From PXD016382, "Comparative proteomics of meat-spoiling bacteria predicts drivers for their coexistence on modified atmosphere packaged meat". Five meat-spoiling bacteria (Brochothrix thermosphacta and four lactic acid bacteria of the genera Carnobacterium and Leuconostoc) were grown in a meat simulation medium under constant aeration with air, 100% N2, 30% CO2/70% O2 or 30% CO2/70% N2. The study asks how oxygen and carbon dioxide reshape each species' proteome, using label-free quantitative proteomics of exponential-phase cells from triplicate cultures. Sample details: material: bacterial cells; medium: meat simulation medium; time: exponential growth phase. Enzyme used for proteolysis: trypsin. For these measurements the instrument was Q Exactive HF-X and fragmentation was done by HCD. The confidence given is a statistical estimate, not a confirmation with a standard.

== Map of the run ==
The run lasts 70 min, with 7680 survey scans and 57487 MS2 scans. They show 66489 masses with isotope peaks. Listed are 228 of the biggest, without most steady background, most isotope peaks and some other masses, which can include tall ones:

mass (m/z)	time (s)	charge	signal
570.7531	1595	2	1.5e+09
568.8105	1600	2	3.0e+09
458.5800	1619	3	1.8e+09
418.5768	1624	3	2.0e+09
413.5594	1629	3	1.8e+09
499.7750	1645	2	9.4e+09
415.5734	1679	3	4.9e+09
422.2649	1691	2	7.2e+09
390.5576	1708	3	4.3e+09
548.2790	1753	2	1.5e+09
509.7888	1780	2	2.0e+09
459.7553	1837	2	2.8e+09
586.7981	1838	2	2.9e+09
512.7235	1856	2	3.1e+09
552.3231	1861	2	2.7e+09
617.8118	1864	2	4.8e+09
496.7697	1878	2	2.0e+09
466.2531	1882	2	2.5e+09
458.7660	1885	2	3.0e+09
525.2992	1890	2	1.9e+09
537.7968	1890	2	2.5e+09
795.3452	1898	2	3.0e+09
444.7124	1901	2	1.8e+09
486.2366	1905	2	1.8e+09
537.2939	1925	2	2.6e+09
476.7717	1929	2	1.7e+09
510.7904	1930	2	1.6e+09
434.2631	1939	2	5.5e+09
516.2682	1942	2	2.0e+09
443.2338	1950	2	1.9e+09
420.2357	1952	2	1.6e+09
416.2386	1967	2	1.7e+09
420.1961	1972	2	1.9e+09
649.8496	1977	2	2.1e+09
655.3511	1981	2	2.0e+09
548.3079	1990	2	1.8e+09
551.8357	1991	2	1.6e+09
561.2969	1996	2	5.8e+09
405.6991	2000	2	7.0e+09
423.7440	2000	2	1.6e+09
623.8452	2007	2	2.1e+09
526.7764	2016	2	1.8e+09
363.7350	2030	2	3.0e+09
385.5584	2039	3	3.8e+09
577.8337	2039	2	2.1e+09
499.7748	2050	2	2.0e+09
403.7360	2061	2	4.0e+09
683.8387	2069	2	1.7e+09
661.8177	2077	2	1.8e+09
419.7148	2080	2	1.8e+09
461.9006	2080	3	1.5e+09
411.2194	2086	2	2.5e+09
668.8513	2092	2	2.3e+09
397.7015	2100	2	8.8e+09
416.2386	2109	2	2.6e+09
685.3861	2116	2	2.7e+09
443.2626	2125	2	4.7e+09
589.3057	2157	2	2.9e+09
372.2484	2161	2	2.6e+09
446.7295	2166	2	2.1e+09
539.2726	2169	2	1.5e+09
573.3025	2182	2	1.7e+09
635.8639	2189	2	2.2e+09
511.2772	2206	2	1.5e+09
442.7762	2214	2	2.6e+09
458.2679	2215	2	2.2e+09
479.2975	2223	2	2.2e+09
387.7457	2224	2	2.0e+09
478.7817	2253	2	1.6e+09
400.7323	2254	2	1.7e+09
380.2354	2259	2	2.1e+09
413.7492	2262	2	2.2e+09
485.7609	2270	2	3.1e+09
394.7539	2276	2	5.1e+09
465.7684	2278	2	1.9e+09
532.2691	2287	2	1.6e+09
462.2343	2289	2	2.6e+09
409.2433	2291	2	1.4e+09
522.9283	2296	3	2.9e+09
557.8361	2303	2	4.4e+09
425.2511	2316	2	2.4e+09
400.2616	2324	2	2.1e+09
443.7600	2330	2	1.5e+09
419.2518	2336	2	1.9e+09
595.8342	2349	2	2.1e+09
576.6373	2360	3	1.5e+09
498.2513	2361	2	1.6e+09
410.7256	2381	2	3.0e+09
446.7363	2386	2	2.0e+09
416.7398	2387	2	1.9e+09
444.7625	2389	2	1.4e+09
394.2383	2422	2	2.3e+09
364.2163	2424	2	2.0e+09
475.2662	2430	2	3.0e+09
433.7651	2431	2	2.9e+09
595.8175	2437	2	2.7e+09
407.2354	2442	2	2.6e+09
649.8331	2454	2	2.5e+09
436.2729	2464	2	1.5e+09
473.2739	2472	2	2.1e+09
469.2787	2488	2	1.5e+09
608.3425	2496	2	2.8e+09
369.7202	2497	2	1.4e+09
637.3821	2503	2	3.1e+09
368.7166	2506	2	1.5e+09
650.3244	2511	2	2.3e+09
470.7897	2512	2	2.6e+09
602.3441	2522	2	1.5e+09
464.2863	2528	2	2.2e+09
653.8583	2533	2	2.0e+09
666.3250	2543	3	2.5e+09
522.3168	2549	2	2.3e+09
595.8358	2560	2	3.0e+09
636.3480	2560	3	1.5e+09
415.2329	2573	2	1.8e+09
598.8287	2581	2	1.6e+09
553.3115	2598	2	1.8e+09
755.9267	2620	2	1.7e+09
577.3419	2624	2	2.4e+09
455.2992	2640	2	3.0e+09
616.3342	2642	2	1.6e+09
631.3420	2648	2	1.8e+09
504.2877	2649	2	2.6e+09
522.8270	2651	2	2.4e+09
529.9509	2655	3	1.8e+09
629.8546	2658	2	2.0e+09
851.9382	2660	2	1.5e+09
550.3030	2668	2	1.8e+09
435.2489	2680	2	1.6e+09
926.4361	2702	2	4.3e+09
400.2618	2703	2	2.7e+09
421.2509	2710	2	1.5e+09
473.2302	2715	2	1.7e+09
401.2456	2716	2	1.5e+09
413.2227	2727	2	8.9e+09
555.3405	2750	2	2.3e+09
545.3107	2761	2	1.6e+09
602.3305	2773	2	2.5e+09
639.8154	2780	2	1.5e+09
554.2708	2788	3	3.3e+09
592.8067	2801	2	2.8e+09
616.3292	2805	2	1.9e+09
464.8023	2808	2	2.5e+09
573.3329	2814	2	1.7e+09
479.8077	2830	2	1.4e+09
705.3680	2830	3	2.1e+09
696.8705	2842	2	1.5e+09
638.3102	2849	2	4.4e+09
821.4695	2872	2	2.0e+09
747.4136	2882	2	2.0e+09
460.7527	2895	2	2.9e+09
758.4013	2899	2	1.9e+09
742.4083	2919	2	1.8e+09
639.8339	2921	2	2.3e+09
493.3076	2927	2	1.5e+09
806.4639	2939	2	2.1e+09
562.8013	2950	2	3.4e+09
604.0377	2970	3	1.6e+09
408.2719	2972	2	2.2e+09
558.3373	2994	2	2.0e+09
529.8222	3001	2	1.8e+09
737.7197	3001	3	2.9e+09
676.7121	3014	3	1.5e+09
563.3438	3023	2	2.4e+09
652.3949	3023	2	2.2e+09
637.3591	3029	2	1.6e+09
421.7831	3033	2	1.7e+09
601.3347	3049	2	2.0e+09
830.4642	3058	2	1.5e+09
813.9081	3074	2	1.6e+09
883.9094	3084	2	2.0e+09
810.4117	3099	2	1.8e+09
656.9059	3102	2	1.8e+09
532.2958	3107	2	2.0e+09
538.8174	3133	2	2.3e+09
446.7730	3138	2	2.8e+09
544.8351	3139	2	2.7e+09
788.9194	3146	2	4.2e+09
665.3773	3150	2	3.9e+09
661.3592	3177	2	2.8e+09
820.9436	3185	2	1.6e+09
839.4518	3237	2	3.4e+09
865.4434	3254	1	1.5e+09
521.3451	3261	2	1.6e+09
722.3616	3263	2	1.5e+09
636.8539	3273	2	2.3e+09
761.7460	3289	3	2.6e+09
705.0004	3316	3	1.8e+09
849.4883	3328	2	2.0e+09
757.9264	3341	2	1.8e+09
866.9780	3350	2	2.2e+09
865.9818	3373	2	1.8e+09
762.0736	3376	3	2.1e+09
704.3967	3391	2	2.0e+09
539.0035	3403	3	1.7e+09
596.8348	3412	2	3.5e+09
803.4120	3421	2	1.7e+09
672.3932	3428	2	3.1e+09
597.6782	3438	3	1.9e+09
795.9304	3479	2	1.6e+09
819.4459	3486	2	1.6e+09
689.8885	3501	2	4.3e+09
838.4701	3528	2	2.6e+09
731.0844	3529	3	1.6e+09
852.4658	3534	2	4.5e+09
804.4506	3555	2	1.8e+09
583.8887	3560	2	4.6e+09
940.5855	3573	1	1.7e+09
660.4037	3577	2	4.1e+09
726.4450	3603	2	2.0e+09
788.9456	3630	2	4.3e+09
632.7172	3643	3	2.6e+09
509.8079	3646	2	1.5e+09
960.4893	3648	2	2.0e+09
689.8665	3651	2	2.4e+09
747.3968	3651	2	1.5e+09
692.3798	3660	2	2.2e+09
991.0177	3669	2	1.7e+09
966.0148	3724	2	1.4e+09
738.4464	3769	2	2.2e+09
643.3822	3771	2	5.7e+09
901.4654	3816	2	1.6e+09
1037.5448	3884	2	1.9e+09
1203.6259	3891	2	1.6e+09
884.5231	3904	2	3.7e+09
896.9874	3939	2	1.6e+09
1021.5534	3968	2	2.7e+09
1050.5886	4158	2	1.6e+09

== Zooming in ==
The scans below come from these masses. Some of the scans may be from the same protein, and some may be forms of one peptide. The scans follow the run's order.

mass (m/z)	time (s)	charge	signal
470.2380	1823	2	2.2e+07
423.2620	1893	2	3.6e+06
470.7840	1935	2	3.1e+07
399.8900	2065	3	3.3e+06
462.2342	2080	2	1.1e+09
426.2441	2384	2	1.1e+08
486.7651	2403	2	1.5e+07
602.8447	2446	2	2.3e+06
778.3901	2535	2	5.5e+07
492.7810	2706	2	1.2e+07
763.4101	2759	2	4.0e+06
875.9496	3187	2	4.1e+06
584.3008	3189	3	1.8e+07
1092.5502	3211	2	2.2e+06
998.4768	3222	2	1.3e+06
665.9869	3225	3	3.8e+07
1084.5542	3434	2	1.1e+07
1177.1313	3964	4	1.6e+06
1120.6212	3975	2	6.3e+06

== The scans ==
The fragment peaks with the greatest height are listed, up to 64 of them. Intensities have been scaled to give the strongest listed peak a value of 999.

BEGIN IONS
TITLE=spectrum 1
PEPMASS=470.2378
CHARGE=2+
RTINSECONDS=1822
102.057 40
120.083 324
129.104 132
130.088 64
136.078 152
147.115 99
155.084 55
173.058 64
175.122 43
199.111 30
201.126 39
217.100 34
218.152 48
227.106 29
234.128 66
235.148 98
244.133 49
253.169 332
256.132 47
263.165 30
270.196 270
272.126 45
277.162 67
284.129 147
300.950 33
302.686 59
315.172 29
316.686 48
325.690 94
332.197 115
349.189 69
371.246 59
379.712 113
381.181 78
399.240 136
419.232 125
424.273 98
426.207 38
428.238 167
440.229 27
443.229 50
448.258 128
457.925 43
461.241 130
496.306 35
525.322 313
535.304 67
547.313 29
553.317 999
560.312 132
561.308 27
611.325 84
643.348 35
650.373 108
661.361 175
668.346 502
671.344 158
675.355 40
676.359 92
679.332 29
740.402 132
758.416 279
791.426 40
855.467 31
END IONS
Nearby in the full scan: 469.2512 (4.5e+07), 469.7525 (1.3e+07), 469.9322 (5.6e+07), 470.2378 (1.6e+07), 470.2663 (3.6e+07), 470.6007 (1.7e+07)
Proposed peptides:
- DGVGYVSSR [very strong, 99%]
Protein: Thymidine kinase (tdk, A0A1D2LST0)
Labelled peaks: Imm-Y 136.078, b2 173.058, y1 175.122, a3 244.133, b3 272.126, y3 349.189, y4 448.258, y5 611.325, y6 668.346
Another precursor seems to contribute: LRPGEPPTVENAK (3+, m/z 469.93): y1 147.115, y2 218.152, b2 270.196, y3 332.197, b4 424.273, y4 461.241, b5 553.317, y5 560.312, b6 650.373, y6 661.361, y7 758.416, y8 855.467

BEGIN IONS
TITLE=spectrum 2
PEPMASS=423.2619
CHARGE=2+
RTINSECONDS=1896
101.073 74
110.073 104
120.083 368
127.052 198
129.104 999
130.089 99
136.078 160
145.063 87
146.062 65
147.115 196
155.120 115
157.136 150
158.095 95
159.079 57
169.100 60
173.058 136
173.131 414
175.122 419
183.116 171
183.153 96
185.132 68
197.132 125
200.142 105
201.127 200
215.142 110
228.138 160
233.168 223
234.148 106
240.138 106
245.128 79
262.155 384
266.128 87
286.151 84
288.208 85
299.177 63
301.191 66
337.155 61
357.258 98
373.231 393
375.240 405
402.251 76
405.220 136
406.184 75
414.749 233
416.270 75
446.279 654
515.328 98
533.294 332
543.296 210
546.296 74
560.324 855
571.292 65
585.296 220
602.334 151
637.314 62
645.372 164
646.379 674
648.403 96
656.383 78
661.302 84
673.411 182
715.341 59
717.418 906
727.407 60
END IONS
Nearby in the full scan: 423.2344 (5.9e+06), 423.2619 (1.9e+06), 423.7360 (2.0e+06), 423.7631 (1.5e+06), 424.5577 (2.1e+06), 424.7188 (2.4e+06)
Proposed peptides:
- KAIMNLR [very strong, 99%]
Protein: Thymidine kinase (tdk, A0A1D2LST0)
Labelled peaks: y1-NH3 158.095, y1 175.122, b2-NH3 183.116, b2 200.142, y2 288.208, y3 402.251, precursor-NH3++ 414.749, y4 533.294, y5 646.379, y6 717.418

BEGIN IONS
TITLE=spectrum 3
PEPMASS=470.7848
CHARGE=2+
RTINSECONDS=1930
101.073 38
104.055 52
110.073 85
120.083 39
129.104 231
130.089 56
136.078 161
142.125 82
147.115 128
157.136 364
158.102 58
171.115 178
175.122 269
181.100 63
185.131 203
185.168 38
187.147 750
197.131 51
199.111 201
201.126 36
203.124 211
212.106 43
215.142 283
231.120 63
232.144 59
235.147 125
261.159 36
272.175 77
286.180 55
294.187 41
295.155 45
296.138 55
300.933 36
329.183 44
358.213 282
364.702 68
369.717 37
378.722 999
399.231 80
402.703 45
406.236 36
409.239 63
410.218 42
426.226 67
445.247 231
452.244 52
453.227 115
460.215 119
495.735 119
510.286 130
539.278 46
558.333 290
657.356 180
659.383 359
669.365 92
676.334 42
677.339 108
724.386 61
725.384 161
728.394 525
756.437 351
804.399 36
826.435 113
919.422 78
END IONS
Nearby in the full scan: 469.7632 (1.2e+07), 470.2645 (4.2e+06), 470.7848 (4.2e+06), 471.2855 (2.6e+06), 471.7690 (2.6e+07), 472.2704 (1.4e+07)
Proposed peptides:
- LAPTISPNK [very strong, 99%]
Protein: Phosphatidate cytidylyltransferase (cdsA, A0A1D2KTN1)
Labelled peaks: y1-H2O 129.104, y1-NH3 130.089, y1 147.115, a2 157.136, b2 185.131, y2 261.159, y3 358.213, y7-H2O++ 369.717, y7++ 378.722, int(PTIS) 399.231, y4 445.247, y5 558.333, y6 659.383, y7 756.437
Another precursor seems to contribute: TLAFTHPR (2+, m/z 471.77): y1 175.122, b2 215.142, y2 272.175, b3 286.180, y3 409.239, y4 510.286, y5 657.356, y6 728.394

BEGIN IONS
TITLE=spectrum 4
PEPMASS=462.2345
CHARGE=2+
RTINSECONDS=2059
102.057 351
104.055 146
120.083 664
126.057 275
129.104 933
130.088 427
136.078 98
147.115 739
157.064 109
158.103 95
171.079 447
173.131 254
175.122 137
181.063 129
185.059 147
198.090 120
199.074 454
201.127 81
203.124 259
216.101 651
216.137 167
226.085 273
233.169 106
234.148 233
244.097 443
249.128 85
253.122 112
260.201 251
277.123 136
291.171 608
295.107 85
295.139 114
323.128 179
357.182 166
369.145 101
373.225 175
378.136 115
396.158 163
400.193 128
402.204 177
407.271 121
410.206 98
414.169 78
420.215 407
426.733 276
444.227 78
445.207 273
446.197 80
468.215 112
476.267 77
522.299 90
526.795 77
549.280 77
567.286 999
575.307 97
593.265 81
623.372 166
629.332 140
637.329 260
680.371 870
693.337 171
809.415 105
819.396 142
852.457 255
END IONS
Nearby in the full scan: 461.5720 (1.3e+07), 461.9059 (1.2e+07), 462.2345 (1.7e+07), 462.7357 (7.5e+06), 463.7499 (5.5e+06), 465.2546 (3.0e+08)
Proposed peptides:
- NELFEGSK [very strong, 99%]
Protein: Thymidine kinase (tdk, A0A1D2LST0)
Labelled peaks: Imm-E 102.057, Imm-F 120.083, y1-H2O 129.104, y1-NH3 130.088, y1 147.115, a2 216.101, y2-H2O 216.137, b2-H2O 226.085, y2 234.148, b2 244.097, int(FE-CO) 249.128, int(FE) 277.123, y3 291.171, b3 357.182, y4-H2O 402.204, y4 420.215, y5-H2O 549.280, y5 567.286, y6 680.371, y7 809.415

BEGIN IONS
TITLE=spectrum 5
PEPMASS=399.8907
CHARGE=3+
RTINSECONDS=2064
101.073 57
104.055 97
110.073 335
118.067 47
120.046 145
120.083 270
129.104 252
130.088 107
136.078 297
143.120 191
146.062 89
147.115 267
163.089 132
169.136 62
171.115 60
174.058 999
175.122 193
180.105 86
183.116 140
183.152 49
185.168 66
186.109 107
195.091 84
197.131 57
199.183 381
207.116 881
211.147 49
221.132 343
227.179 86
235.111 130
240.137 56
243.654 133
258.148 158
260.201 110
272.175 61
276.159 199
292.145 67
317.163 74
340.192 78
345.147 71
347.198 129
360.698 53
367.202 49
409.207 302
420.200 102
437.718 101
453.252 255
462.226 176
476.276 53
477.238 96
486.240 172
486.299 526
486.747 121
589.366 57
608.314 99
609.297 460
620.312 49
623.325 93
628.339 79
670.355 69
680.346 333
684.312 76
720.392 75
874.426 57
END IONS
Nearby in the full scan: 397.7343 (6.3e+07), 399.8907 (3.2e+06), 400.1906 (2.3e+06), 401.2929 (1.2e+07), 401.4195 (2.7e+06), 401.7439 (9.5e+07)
Proposed peptides:
- ILPGHGGLYDR [very strong, 99%]
Protein: Phosphatidate cytidylyltransferase (cdsA, A0A1D2KTN1)
Labelled peaks: Imm-H 110.073, Imm-Y 136.078, y1 175.122, a2 199.183, b2 227.179, int(PGH) 292.145, y7++ 409.207, y8++ 437.718, y9-H2O++ 477.238, y5 623.325, y6 680.346, y8 874.426

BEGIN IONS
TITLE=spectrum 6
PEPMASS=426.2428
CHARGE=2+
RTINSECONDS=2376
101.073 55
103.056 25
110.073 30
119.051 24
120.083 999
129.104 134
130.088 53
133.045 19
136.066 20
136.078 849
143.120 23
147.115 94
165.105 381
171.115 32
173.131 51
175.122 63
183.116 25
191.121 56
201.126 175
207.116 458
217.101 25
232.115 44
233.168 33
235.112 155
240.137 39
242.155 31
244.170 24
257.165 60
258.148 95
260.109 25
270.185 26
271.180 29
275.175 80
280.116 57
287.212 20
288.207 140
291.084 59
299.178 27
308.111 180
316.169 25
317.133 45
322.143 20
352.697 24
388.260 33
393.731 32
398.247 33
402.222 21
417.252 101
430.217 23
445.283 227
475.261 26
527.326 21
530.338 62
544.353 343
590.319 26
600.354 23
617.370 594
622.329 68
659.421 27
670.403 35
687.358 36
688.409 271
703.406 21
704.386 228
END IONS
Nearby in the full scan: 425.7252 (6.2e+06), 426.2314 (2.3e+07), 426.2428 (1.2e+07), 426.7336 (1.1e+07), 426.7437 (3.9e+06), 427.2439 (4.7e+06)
Proposed peptides:
- YASIELR [very strong, 99%]
Protein: Hydrolase (CNY62_07145, A0A1D2LG34)
Labelled peaks: Imm-Y 136.078, y1 175.122, a2 207.116, b2-H2O 217.101, b2 235.112, y2-NH3 271.180, y2 288.207, b3 322.143, y3 417.252, y4 530.338, y5 617.370, y6-H2O 670.403, y6 688.409

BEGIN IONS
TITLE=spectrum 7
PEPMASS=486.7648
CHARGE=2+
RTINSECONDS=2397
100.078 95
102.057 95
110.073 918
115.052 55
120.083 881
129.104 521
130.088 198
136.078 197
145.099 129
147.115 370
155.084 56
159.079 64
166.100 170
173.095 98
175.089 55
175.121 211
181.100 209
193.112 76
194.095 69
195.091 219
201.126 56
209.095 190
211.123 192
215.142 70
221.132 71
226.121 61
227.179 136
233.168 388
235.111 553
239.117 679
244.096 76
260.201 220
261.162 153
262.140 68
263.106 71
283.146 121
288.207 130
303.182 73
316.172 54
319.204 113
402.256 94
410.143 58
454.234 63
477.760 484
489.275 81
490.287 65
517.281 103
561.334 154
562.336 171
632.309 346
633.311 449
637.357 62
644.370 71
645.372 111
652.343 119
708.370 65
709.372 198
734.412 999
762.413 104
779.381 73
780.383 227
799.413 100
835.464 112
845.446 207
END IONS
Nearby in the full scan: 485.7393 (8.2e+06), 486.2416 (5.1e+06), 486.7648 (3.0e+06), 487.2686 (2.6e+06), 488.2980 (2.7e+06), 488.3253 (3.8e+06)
Proposed peptides:
- HTPFAMIR [very strong, 99%]
Protein: NAD(P)-dependent oxidoreductase (BTBSAS_160032, A0A1D2K1K0)
Labelled peaks: Imm-H 110.073, Imm-F 120.083, y1 175.121, a2 211.123, b2 239.117, y2 288.207, int(PFA) 316.172, precursor-H2O++ 477.760, y4 490.287, y5 637.357, y6 734.412, y7 835.464
Another precursor seems to contribute: DFM[Oxidation]LETAK (2+, m/z 485.74): y1 147.115, b2 263.106, y3 319.204, b3 410.143, y5 561.334, y6 708.370

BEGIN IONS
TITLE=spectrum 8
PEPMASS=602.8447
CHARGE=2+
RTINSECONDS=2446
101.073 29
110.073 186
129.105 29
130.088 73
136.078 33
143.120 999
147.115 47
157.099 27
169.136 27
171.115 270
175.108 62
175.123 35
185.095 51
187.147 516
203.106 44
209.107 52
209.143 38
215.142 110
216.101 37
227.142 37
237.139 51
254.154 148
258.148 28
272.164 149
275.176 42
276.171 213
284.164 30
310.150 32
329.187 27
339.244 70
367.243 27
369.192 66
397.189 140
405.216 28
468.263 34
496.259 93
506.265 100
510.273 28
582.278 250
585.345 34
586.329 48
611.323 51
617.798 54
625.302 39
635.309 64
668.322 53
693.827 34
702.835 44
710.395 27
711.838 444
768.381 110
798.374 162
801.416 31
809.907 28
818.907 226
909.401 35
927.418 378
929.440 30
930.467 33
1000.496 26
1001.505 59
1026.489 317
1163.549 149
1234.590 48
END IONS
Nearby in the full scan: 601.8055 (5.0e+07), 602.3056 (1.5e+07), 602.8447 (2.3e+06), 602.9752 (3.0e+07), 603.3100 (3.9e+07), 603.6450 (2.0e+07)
Proposed peptides: no peptide assigned

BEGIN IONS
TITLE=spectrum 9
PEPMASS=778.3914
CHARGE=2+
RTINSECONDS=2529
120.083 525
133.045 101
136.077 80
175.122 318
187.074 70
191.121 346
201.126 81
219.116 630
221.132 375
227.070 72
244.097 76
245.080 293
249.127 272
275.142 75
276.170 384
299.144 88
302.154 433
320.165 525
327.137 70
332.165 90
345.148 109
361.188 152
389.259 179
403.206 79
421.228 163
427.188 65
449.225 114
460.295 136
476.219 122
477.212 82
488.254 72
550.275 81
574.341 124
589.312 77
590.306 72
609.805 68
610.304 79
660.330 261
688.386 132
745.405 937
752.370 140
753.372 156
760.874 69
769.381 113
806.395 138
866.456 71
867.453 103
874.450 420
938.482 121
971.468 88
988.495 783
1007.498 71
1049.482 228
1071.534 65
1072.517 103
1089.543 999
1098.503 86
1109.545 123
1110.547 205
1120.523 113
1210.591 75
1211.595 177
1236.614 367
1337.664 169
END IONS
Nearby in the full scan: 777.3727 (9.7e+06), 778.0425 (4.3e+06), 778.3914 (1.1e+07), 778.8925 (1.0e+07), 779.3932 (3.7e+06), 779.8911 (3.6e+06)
Proposed peptides:
- FATFTNEGNNAITR [very strong, 99%]
Protein: NAD(P)-dependent oxidoreductase (BTBSAS_160032, A0A1D2K1K0)
Labelled peaks: Imm-F 120.083, y1 175.122, int(EG) 187.074, a2 191.121, b2 219.116, int(TF-CO) 221.132, int(NE) 244.097, int(TF) 249.127, y2 276.170, b3-H2O 302.154, b3 320.165, int(TNE-H2O) 327.137, int(TNE) 345.148, y3 389.259, b4-H2O 449.225, y4 460.295, b5-H2O 550.275, y5 574.341, y11-H2O++ 609.805, y11-NH3++ 610.304, y12-H2O++ 660.330, y6 688.386, y7 745.405, precursor-H2O++ 769.381, y8 874.450, y9-NH3 971.468, y9 988.495, y10-H2O 1071.534, y10-NH3 1072.517, y10 1089.543, y11 1236.614, y12 1337.664
Another precursor seems to contribute: IVSHSVEDAC[Carbamidomethyl]LAGGEGC[Carbamidomethyl]LSVDR (3+, m/z 777.71): y7 806.395, y10 1049.482, b10 1098.503, y11 1120.523, b11 1211.595

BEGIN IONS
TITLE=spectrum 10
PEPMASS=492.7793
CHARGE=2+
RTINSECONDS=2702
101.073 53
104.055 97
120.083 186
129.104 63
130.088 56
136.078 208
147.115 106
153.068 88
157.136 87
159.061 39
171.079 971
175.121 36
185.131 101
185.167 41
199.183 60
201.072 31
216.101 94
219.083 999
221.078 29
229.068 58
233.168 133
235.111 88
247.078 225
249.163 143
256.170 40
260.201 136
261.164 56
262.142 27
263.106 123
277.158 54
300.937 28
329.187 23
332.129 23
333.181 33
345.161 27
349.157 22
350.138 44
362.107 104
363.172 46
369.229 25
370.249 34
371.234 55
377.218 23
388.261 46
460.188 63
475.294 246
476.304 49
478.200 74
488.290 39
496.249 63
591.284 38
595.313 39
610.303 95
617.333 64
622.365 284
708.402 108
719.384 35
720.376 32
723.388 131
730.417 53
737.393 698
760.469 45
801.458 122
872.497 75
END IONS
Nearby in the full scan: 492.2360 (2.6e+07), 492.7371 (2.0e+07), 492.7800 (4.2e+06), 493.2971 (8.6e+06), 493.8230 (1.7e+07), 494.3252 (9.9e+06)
Proposed peptides:
- YLLVYADK [strong, 90%]
Protein: Thymidine kinase (tdk, A0A1D2LST0)
Labelled peaks: y1-H2O 129.104, y1-NH3 130.088, Imm-Y 136.078, y1 147.115, a2 249.163, y2 262.142, b2 277.158, y3 333.181, y4 496.249, y5 595.313, y6 708.402
Another precursor seems to contribute: DMDFSQLK (2+, m/z 492.24): b2 247.078, y2 260.201, b3 362.107, y3 388.261, y4 475.294, y5 622.365, y6 737.393

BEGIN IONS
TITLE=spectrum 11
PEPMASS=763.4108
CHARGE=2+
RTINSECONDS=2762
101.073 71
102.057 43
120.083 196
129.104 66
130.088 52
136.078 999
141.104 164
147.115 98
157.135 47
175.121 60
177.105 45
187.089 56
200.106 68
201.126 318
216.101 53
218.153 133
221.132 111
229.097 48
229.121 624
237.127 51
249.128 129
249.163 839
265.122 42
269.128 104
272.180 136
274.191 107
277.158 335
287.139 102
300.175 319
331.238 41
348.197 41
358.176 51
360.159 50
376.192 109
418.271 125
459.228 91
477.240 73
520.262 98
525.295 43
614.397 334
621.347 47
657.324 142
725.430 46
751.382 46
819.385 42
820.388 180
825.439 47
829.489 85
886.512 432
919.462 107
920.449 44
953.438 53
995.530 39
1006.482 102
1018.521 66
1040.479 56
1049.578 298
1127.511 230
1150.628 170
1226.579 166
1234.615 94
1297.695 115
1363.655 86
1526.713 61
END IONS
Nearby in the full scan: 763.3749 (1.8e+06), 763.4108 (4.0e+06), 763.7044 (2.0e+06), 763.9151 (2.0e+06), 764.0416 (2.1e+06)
Proposed peptides:
- VEFTYGSQPVSIAK [very strong, 99%]
Protein: Putative VanZ like family protein (BTBSAS_40071, A0A2X0QXX7)
Labelled peaks: Imm-Q 101.073, Imm-E 102.057, Imm-F 120.083, y1-H2O 129.104, y1-NH3 130.088, Imm-Y 136.078, y1 147.115, a2 201.126, int(SQ) 216.101, y2 218.153, int(FT-CO) 221.132, b2 229.121, int(TY-CO) 237.127, int(FT) 249.128, int(TY) 265.122, y3 331.238, a3 348.197, b3 376.192, y4 418.271, b4-H2O 459.228, b4 477.240, y10++ 525.295, y6 614.397, y7-NH3 725.430, y8 829.489, y9 886.512, y10 1049.578, y11 1150.628, y12 1297.695
Another precursor seems to contribute: YLAGASAQYESEVVYHNMQK (3+, m/z 763.37): b2 277.158, y4 520.262, y5 657.324, y6 820.388, y7 919.462, y11 1363.655, y12 1526.713

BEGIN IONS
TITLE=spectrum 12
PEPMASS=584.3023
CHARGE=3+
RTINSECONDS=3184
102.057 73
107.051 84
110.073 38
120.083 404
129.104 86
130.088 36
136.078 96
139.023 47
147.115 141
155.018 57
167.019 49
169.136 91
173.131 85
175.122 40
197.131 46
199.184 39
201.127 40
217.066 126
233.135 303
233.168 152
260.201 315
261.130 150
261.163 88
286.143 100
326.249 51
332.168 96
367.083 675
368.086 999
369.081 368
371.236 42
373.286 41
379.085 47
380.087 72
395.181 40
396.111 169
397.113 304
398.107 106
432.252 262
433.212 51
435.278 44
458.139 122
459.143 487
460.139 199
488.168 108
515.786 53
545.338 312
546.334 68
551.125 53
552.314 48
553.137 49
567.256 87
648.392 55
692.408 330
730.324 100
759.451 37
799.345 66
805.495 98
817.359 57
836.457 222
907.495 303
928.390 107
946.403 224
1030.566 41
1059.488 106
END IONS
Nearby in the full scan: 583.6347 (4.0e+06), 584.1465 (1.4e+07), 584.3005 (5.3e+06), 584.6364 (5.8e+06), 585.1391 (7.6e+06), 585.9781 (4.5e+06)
Proposed peptides:
- SLNHDYSELFIGDIK [very strong, 99%]
Protein: Hydrolase (CNY62_07145, A0A1D2LG34)
Labelled peaks: Imm-E 102.057, Imm-H 110.073, Imm-F 120.083, y1-H2O 129.104, y1-NH3 130.088, Imm-Y 136.078, y1 147.115, a2 173.131, b2 201.127, y2 260.201, int(IGD) 286.143, y4 432.252, int(FIGD) 433.212, y5 545.338, b5 567.256, y6 692.408, b6 730.324, b7-H2O 799.345, y7 805.495, b7 817.359, b8-H2O 928.390, b8 946.403, b9 1059.488

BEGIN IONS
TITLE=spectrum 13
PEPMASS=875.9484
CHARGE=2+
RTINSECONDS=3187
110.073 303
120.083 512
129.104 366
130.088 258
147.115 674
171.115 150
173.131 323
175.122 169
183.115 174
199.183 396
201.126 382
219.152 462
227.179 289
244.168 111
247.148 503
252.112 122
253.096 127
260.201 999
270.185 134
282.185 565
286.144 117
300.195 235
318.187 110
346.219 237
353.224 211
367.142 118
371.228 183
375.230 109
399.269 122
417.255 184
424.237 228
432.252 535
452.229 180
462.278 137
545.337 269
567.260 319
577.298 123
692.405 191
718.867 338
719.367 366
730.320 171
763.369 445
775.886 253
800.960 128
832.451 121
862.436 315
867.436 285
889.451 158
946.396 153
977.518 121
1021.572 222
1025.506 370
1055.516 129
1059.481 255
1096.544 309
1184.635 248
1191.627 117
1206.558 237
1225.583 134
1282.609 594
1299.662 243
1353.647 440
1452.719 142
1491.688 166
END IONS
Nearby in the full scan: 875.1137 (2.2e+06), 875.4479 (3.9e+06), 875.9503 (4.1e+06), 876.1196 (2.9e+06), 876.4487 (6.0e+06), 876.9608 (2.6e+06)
The same neutral mass as scan 12, at another charge and at about the same time. Shared peaks include that scan's b6, b8, b9, y1, y2, y4, y5 and y6.
Proposed peptides:
- SLNHDYSELFIGDIK [very strong, 99%]
Protein: Hydrolase (CNY62_07145, A0A1D2LG34)
Labelled peaks: Imm-H 110.073, Imm-F 120.083, y1-H2O 129.104, y1-NH3 130.088, y1 147.115, int(IG) 171.115, a2 173.131, b2-H2O 183.115, b2 201.126, int(NH) 252.112, int(HD) 253.096, y2 260.201, int(IGD) 286.144, int(FIG) 318.187, int(NHD) 367.142, y3 375.230, a4 424.237, y4 432.252, b4 452.229, y5 545.337, b5 567.260, y6 692.405, y12++ 718.867, y12++ iso1 719.367, b6 730.320, y13++ 775.886, precursor-NH3++ 867.436, b8 946.396, y9 1021.572, b9 1059.481, y10 1184.635, b10 1206.558, y11 1299.662, b13 1491.688
Another precursor seems to contribute: VTVVAGEAYVGEDSSIR (2+, m/z 876.46): y1 175.122, b3 300.195, b4 399.269, y5 577.298, y7 763.369, y8 862.436, y9 1025.506, y10 1096.544, y11 1225.583, y12 1282.609, y13 1353.647, y14 1452.719

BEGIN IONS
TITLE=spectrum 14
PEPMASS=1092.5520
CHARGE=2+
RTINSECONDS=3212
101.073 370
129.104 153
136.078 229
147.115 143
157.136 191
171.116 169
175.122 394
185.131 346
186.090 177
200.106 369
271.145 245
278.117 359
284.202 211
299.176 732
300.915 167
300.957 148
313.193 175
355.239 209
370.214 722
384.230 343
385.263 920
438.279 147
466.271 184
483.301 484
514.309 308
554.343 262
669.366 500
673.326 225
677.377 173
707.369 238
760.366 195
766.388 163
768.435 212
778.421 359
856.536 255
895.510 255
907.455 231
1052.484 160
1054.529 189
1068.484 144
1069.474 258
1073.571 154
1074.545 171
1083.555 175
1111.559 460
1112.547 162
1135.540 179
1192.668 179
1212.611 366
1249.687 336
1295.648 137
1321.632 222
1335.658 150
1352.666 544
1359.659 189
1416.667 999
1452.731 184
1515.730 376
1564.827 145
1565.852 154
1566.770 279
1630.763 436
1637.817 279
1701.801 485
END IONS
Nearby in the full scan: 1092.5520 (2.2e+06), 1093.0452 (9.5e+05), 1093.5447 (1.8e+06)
Proposed peptides:
- VAQALADVGM[Oxidation]TGFETYEPIR [very strong, 99%]
Protein: Energizing coupling factor of ABC influx transporter (ATP-binding protein) (ecfA, A0A1D2KUQ9)
Labelled peaks: Imm-Q 101.073, Imm-Y 136.078, int(AL-CO) 157.136, b2 171.116, y1 175.122, int(AL) 185.131, int(AQ) 200.106, int(AQA) 271.145, b3 299.176, int(QAL) 313.193, b4 370.214, int(AQAL) 384.230, y3 385.263, b5-NH3 466.271, b5 483.301, y4 514.309, b6 554.343, b7 669.366, y5 677.377, b8 768.435, y6 778.421, y7 907.455, y8 1054.529, precursor-H2O++ 1083.555, y9 1111.559, b12-H2O 1112.547, y10 1212.611, y11-CH4SO 1295.648, y12-CH4SO 1352.666, y11 1359.659, y12 1416.667, y13 1515.730, y14-CH4SO 1566.770, y14 1630.763, y15 1701.801

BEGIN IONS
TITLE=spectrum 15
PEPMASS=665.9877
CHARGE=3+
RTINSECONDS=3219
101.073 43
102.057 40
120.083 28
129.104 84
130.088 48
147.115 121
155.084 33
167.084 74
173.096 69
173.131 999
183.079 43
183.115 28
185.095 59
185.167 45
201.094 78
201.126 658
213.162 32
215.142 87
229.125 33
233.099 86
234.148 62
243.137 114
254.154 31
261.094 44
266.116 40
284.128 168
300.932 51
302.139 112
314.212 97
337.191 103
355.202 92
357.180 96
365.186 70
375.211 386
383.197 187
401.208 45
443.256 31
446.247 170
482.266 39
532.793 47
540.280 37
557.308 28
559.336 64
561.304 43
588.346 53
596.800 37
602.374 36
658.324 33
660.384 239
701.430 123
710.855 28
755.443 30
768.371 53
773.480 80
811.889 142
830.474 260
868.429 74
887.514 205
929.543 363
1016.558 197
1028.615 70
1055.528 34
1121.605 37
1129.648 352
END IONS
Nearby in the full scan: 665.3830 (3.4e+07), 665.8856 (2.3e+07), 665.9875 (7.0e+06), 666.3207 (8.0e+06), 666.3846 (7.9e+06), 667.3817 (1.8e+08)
Proposed peptides:
- EMLSDVEHSMTQNFISK [strong, 90%]
Protein: Hydrolase (CNY62_07145, A0A1D2LG34)
Labelled peaks: Imm-Q 101.073, a1 102.057, Imm-F 120.083, y1-H2O 129.104, y1-NH3 130.088, y1 147.115, a2 233.099, y2 234.148, b2 261.094, y10++ 596.800, y12++ 710.855, y13++ 768.371, y14++ 811.889, y15++ 868.429, y9 1055.528
Another precursor seems to contribute: EATVVELNDLVK (2+, m/z 665.38): b3 302.139, b4 401.208, y5 588.346, y6 701.430, y7 830.474, y8 929.543, y9 1028.615

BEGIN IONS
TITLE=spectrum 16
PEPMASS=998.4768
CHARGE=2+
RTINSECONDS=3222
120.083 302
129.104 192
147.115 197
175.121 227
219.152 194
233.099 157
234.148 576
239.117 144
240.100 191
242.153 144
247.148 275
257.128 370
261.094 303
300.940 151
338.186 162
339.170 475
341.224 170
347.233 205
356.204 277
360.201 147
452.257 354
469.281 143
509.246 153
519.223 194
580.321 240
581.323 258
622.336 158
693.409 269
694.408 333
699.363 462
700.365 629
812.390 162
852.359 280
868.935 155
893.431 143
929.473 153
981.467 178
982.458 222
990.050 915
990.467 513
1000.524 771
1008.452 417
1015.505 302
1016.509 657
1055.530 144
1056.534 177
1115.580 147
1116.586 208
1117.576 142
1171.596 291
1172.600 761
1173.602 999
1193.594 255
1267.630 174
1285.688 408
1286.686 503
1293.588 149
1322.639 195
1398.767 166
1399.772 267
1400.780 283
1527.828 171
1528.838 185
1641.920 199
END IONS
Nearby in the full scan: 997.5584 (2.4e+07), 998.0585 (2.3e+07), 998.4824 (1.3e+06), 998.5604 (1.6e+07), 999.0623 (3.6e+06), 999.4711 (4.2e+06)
The same neutral mass as scan 15, at another charge and at about the same time. Shared peaks include scan 15's b2, y1, y2 and y9.
Proposed peptides:
- EMLSDVEHSMTQNFISK [strong, 90%]
Protein: Hydrolase (CNY62_07145, A0A1D2LG34)
Labelled peaks: Imm-F 120.083, y1-H2O 129.104, y1 147.115, a2 233.099, y2 234.148, b2 261.094, y3 347.233, y9 1055.530, y9 iso1 1056.534
Another precursor seems to contribute: QQVLQLLGVSTQPNQANR (2+, m/z 997.56): y1 175.121, b2 257.128, b4 469.281, y6 699.363, y9 1015.505, y11 1171.596

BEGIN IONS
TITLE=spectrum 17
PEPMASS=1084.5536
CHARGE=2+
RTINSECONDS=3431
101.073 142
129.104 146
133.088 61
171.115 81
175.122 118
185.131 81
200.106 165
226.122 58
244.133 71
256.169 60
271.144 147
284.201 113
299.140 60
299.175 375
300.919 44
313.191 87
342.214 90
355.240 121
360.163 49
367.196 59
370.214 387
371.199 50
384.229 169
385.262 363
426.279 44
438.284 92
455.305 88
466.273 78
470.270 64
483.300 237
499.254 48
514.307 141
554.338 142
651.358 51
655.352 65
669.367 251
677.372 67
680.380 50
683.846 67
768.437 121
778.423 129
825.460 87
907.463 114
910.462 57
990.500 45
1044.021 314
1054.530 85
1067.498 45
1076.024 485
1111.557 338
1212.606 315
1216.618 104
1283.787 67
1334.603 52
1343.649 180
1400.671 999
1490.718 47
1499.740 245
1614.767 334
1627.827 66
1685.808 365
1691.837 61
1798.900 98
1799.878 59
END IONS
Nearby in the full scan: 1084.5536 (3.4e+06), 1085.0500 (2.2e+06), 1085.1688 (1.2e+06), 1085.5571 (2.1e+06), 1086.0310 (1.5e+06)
Relative to scan 14, the neutral mass is about 16.00 Da lighter. Shared peaks include scan 14's y3, y4, y5, y6, y7, y8, y9 and y10. Shifted by that mass: that scan's y11 to 1343.649, y12 to 1400.671, y13 to 1499.740, y14 to 1614.767, y15 to 1685.808.
Proposed peptides:
- VAQALADVGMTGFETYEPIR [very strong, 99%]
Protein: Energizing coupling factor of ABC influx transporter (ATP-binding protein) (ecfA, A0A1D2KUQ9)
Labelled peaks: Imm-Q 101.073, b2 171.115, y1 175.122, int(AL) 185.131, int(AQ) 200.106, int(ALA) 256.169, int(AQA) 271.144, b3 299.175, int(QAL) 313.191, b4 370.214, int(ALAD) 371.199, int(AQAL) 384.229, y3 385.262, a5 455.305, b5-NH3 466.273, b5 483.300, y4 514.307, b6 554.338, b7-H2O 651.358, b7 669.367, y5 677.372, b8 768.437, y6 778.423, b9 825.460, y7 907.463, y18-H2O++ 990.500, y8 1054.530, y9 1111.557, y10 1212.606, y11 1343.649, y12 1400.671, y13 1499.740, y14 1614.767, y15 1685.808, y16 1798.900

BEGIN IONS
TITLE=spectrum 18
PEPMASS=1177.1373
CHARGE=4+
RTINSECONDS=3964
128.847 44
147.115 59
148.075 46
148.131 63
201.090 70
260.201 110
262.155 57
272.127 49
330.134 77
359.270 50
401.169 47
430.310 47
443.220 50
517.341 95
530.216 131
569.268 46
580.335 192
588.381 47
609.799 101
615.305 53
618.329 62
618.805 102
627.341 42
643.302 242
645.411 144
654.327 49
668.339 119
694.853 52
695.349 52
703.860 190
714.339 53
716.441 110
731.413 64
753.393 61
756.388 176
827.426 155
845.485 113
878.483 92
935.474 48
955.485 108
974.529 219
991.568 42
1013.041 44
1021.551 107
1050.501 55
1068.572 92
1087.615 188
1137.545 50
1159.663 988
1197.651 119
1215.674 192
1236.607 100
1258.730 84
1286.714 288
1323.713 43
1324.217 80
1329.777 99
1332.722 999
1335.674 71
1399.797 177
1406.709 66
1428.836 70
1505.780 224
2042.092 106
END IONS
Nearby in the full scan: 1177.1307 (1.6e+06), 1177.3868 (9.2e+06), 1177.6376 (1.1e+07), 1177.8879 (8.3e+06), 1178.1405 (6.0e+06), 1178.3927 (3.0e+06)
Proposed peptides: unassigned

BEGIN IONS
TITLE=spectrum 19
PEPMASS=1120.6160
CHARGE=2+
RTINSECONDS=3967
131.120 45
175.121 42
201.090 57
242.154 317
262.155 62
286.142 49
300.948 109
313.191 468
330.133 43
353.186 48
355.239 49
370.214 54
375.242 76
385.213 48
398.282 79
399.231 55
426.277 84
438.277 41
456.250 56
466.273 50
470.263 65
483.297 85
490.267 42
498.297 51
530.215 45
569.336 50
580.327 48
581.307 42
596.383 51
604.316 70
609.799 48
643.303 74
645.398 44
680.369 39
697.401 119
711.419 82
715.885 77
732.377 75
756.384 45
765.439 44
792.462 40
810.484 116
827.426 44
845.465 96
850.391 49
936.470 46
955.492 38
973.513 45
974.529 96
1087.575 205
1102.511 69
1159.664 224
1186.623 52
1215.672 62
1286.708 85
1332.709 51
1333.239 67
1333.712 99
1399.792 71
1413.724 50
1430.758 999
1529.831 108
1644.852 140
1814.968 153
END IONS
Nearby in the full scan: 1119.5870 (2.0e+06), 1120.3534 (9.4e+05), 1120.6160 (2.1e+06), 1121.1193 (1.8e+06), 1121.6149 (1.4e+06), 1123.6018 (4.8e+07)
Proposed peptides:
- LQAIGLDVPFVNQLQNDLSR [strong, 90%]
Protein: Energizing coupling factor of ABC influx transporter (ATP-binding protein) (ecfA, A0A1D2KUQ9)
Labelled peaks: y1 175.121, b2 242.154, y2 262.155, int(GLD) 286.142, b3 313.191, int(AIGL) 355.239, int(QLQ) 370.214, y3 375.242, int(GLDV) 385.213, a4 398.282, int(IGLD) 399.231, b4 426.277, b5-NH3 466.273, b5 483.297, y4 490.267, b6 596.383, y5 604.316, b7 711.419, y12++ 715.885, y6 732.377, b8-H2O 792.462, b8 810.484, y7 845.465, y8-H2O 955.492, y8 973.513, y9 1087.575, y10 1186.623, y11 1333.712, y12-NH3 1413.724, y12 1430.758, y13 1529.831, y14 1644.852, y16 1814.968

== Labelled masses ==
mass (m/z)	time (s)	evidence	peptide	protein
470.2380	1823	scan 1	DGVGYVSSR	tdk
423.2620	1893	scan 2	KAIMNLR	tdk
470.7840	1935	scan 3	LAPTISPNK	cdsA
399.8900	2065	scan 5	ILPGHGGLYDR	cdsA
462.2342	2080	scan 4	NELFEGSK	tdk
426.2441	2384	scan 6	YASIELR	Hydrolase (A0A1D2LG34)
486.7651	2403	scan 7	HTPFAMIR	NAD(P)-dependent oxidoreductase (A0A1D2K1K0)
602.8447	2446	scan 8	no label	-
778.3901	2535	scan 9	FATFTNEGNNAITR	NAD(P)-dependent oxidoreductase (A0A1D2K1K0)
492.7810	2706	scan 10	YLLVYADK	tdk
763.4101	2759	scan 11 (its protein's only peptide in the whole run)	VEFTYGSQPVSIAK	Putative VanZ like family protein (A0A2X0QXX7) (rests on one peptide)
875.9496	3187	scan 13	SLNHDYSELFIGDIK	Hydrolase (A0A1D2LG34)
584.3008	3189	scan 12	SLNHDYSELFIGDIK	Hydrolase (A0A1D2LG34)
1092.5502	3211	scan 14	VAQALADVGM[Oxidation]TGFETYEPIR	ecfA
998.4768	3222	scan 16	EMLSDVEHSMTQNFISK	Hydrolase (A0A1D2LG34)
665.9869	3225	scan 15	EMLSDVEHSMTQNFISK	Hydrolase (A0A1D2LG34)
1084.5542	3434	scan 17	VAQALADVGMTGFETYEPIR	ecfA
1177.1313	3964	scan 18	no label	-
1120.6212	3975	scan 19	LQAIGLDVPFVNQLQNDLSR	ecfA

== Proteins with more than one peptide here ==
- Scans 1, 2, 4 and 10: 4 peptides of Thymidine kinase (tdk, A0A1D2LST0). These scans cover residues 44-52, 120-135 and 149-155 of its 190 residues.
- Scans 3 and 5: 2 peptides of Phosphatidate cytidylyltransferase (cdsA, A0A1D2KTN1). These scans cover residues 162-170 and 235-245 of its 262 residues.
- Scans 6, 12, 13, 15 and 16: 3 peptides of Hydrolase (CNY62_07145, A0A1D2LG34). These scans cover residues 64-78 and 83-106 of its 214 residues.
- Scans 7 and 9: 2 peptides of NAD(P)-dependent oxidoreductase (BTBSAS_160032, A0A1D2K1K0). These scans cover residues 26-33 and 161-174 of its 211 residues.
- Scans 14, 17 and 19: 2 peptides of Energizing coupling factor of ABC influx transporter (ATP-binding protein) (ecfA, A0A1D2KUQ9). These scans cover residues 123-142 and 236-255 of its 281 residues.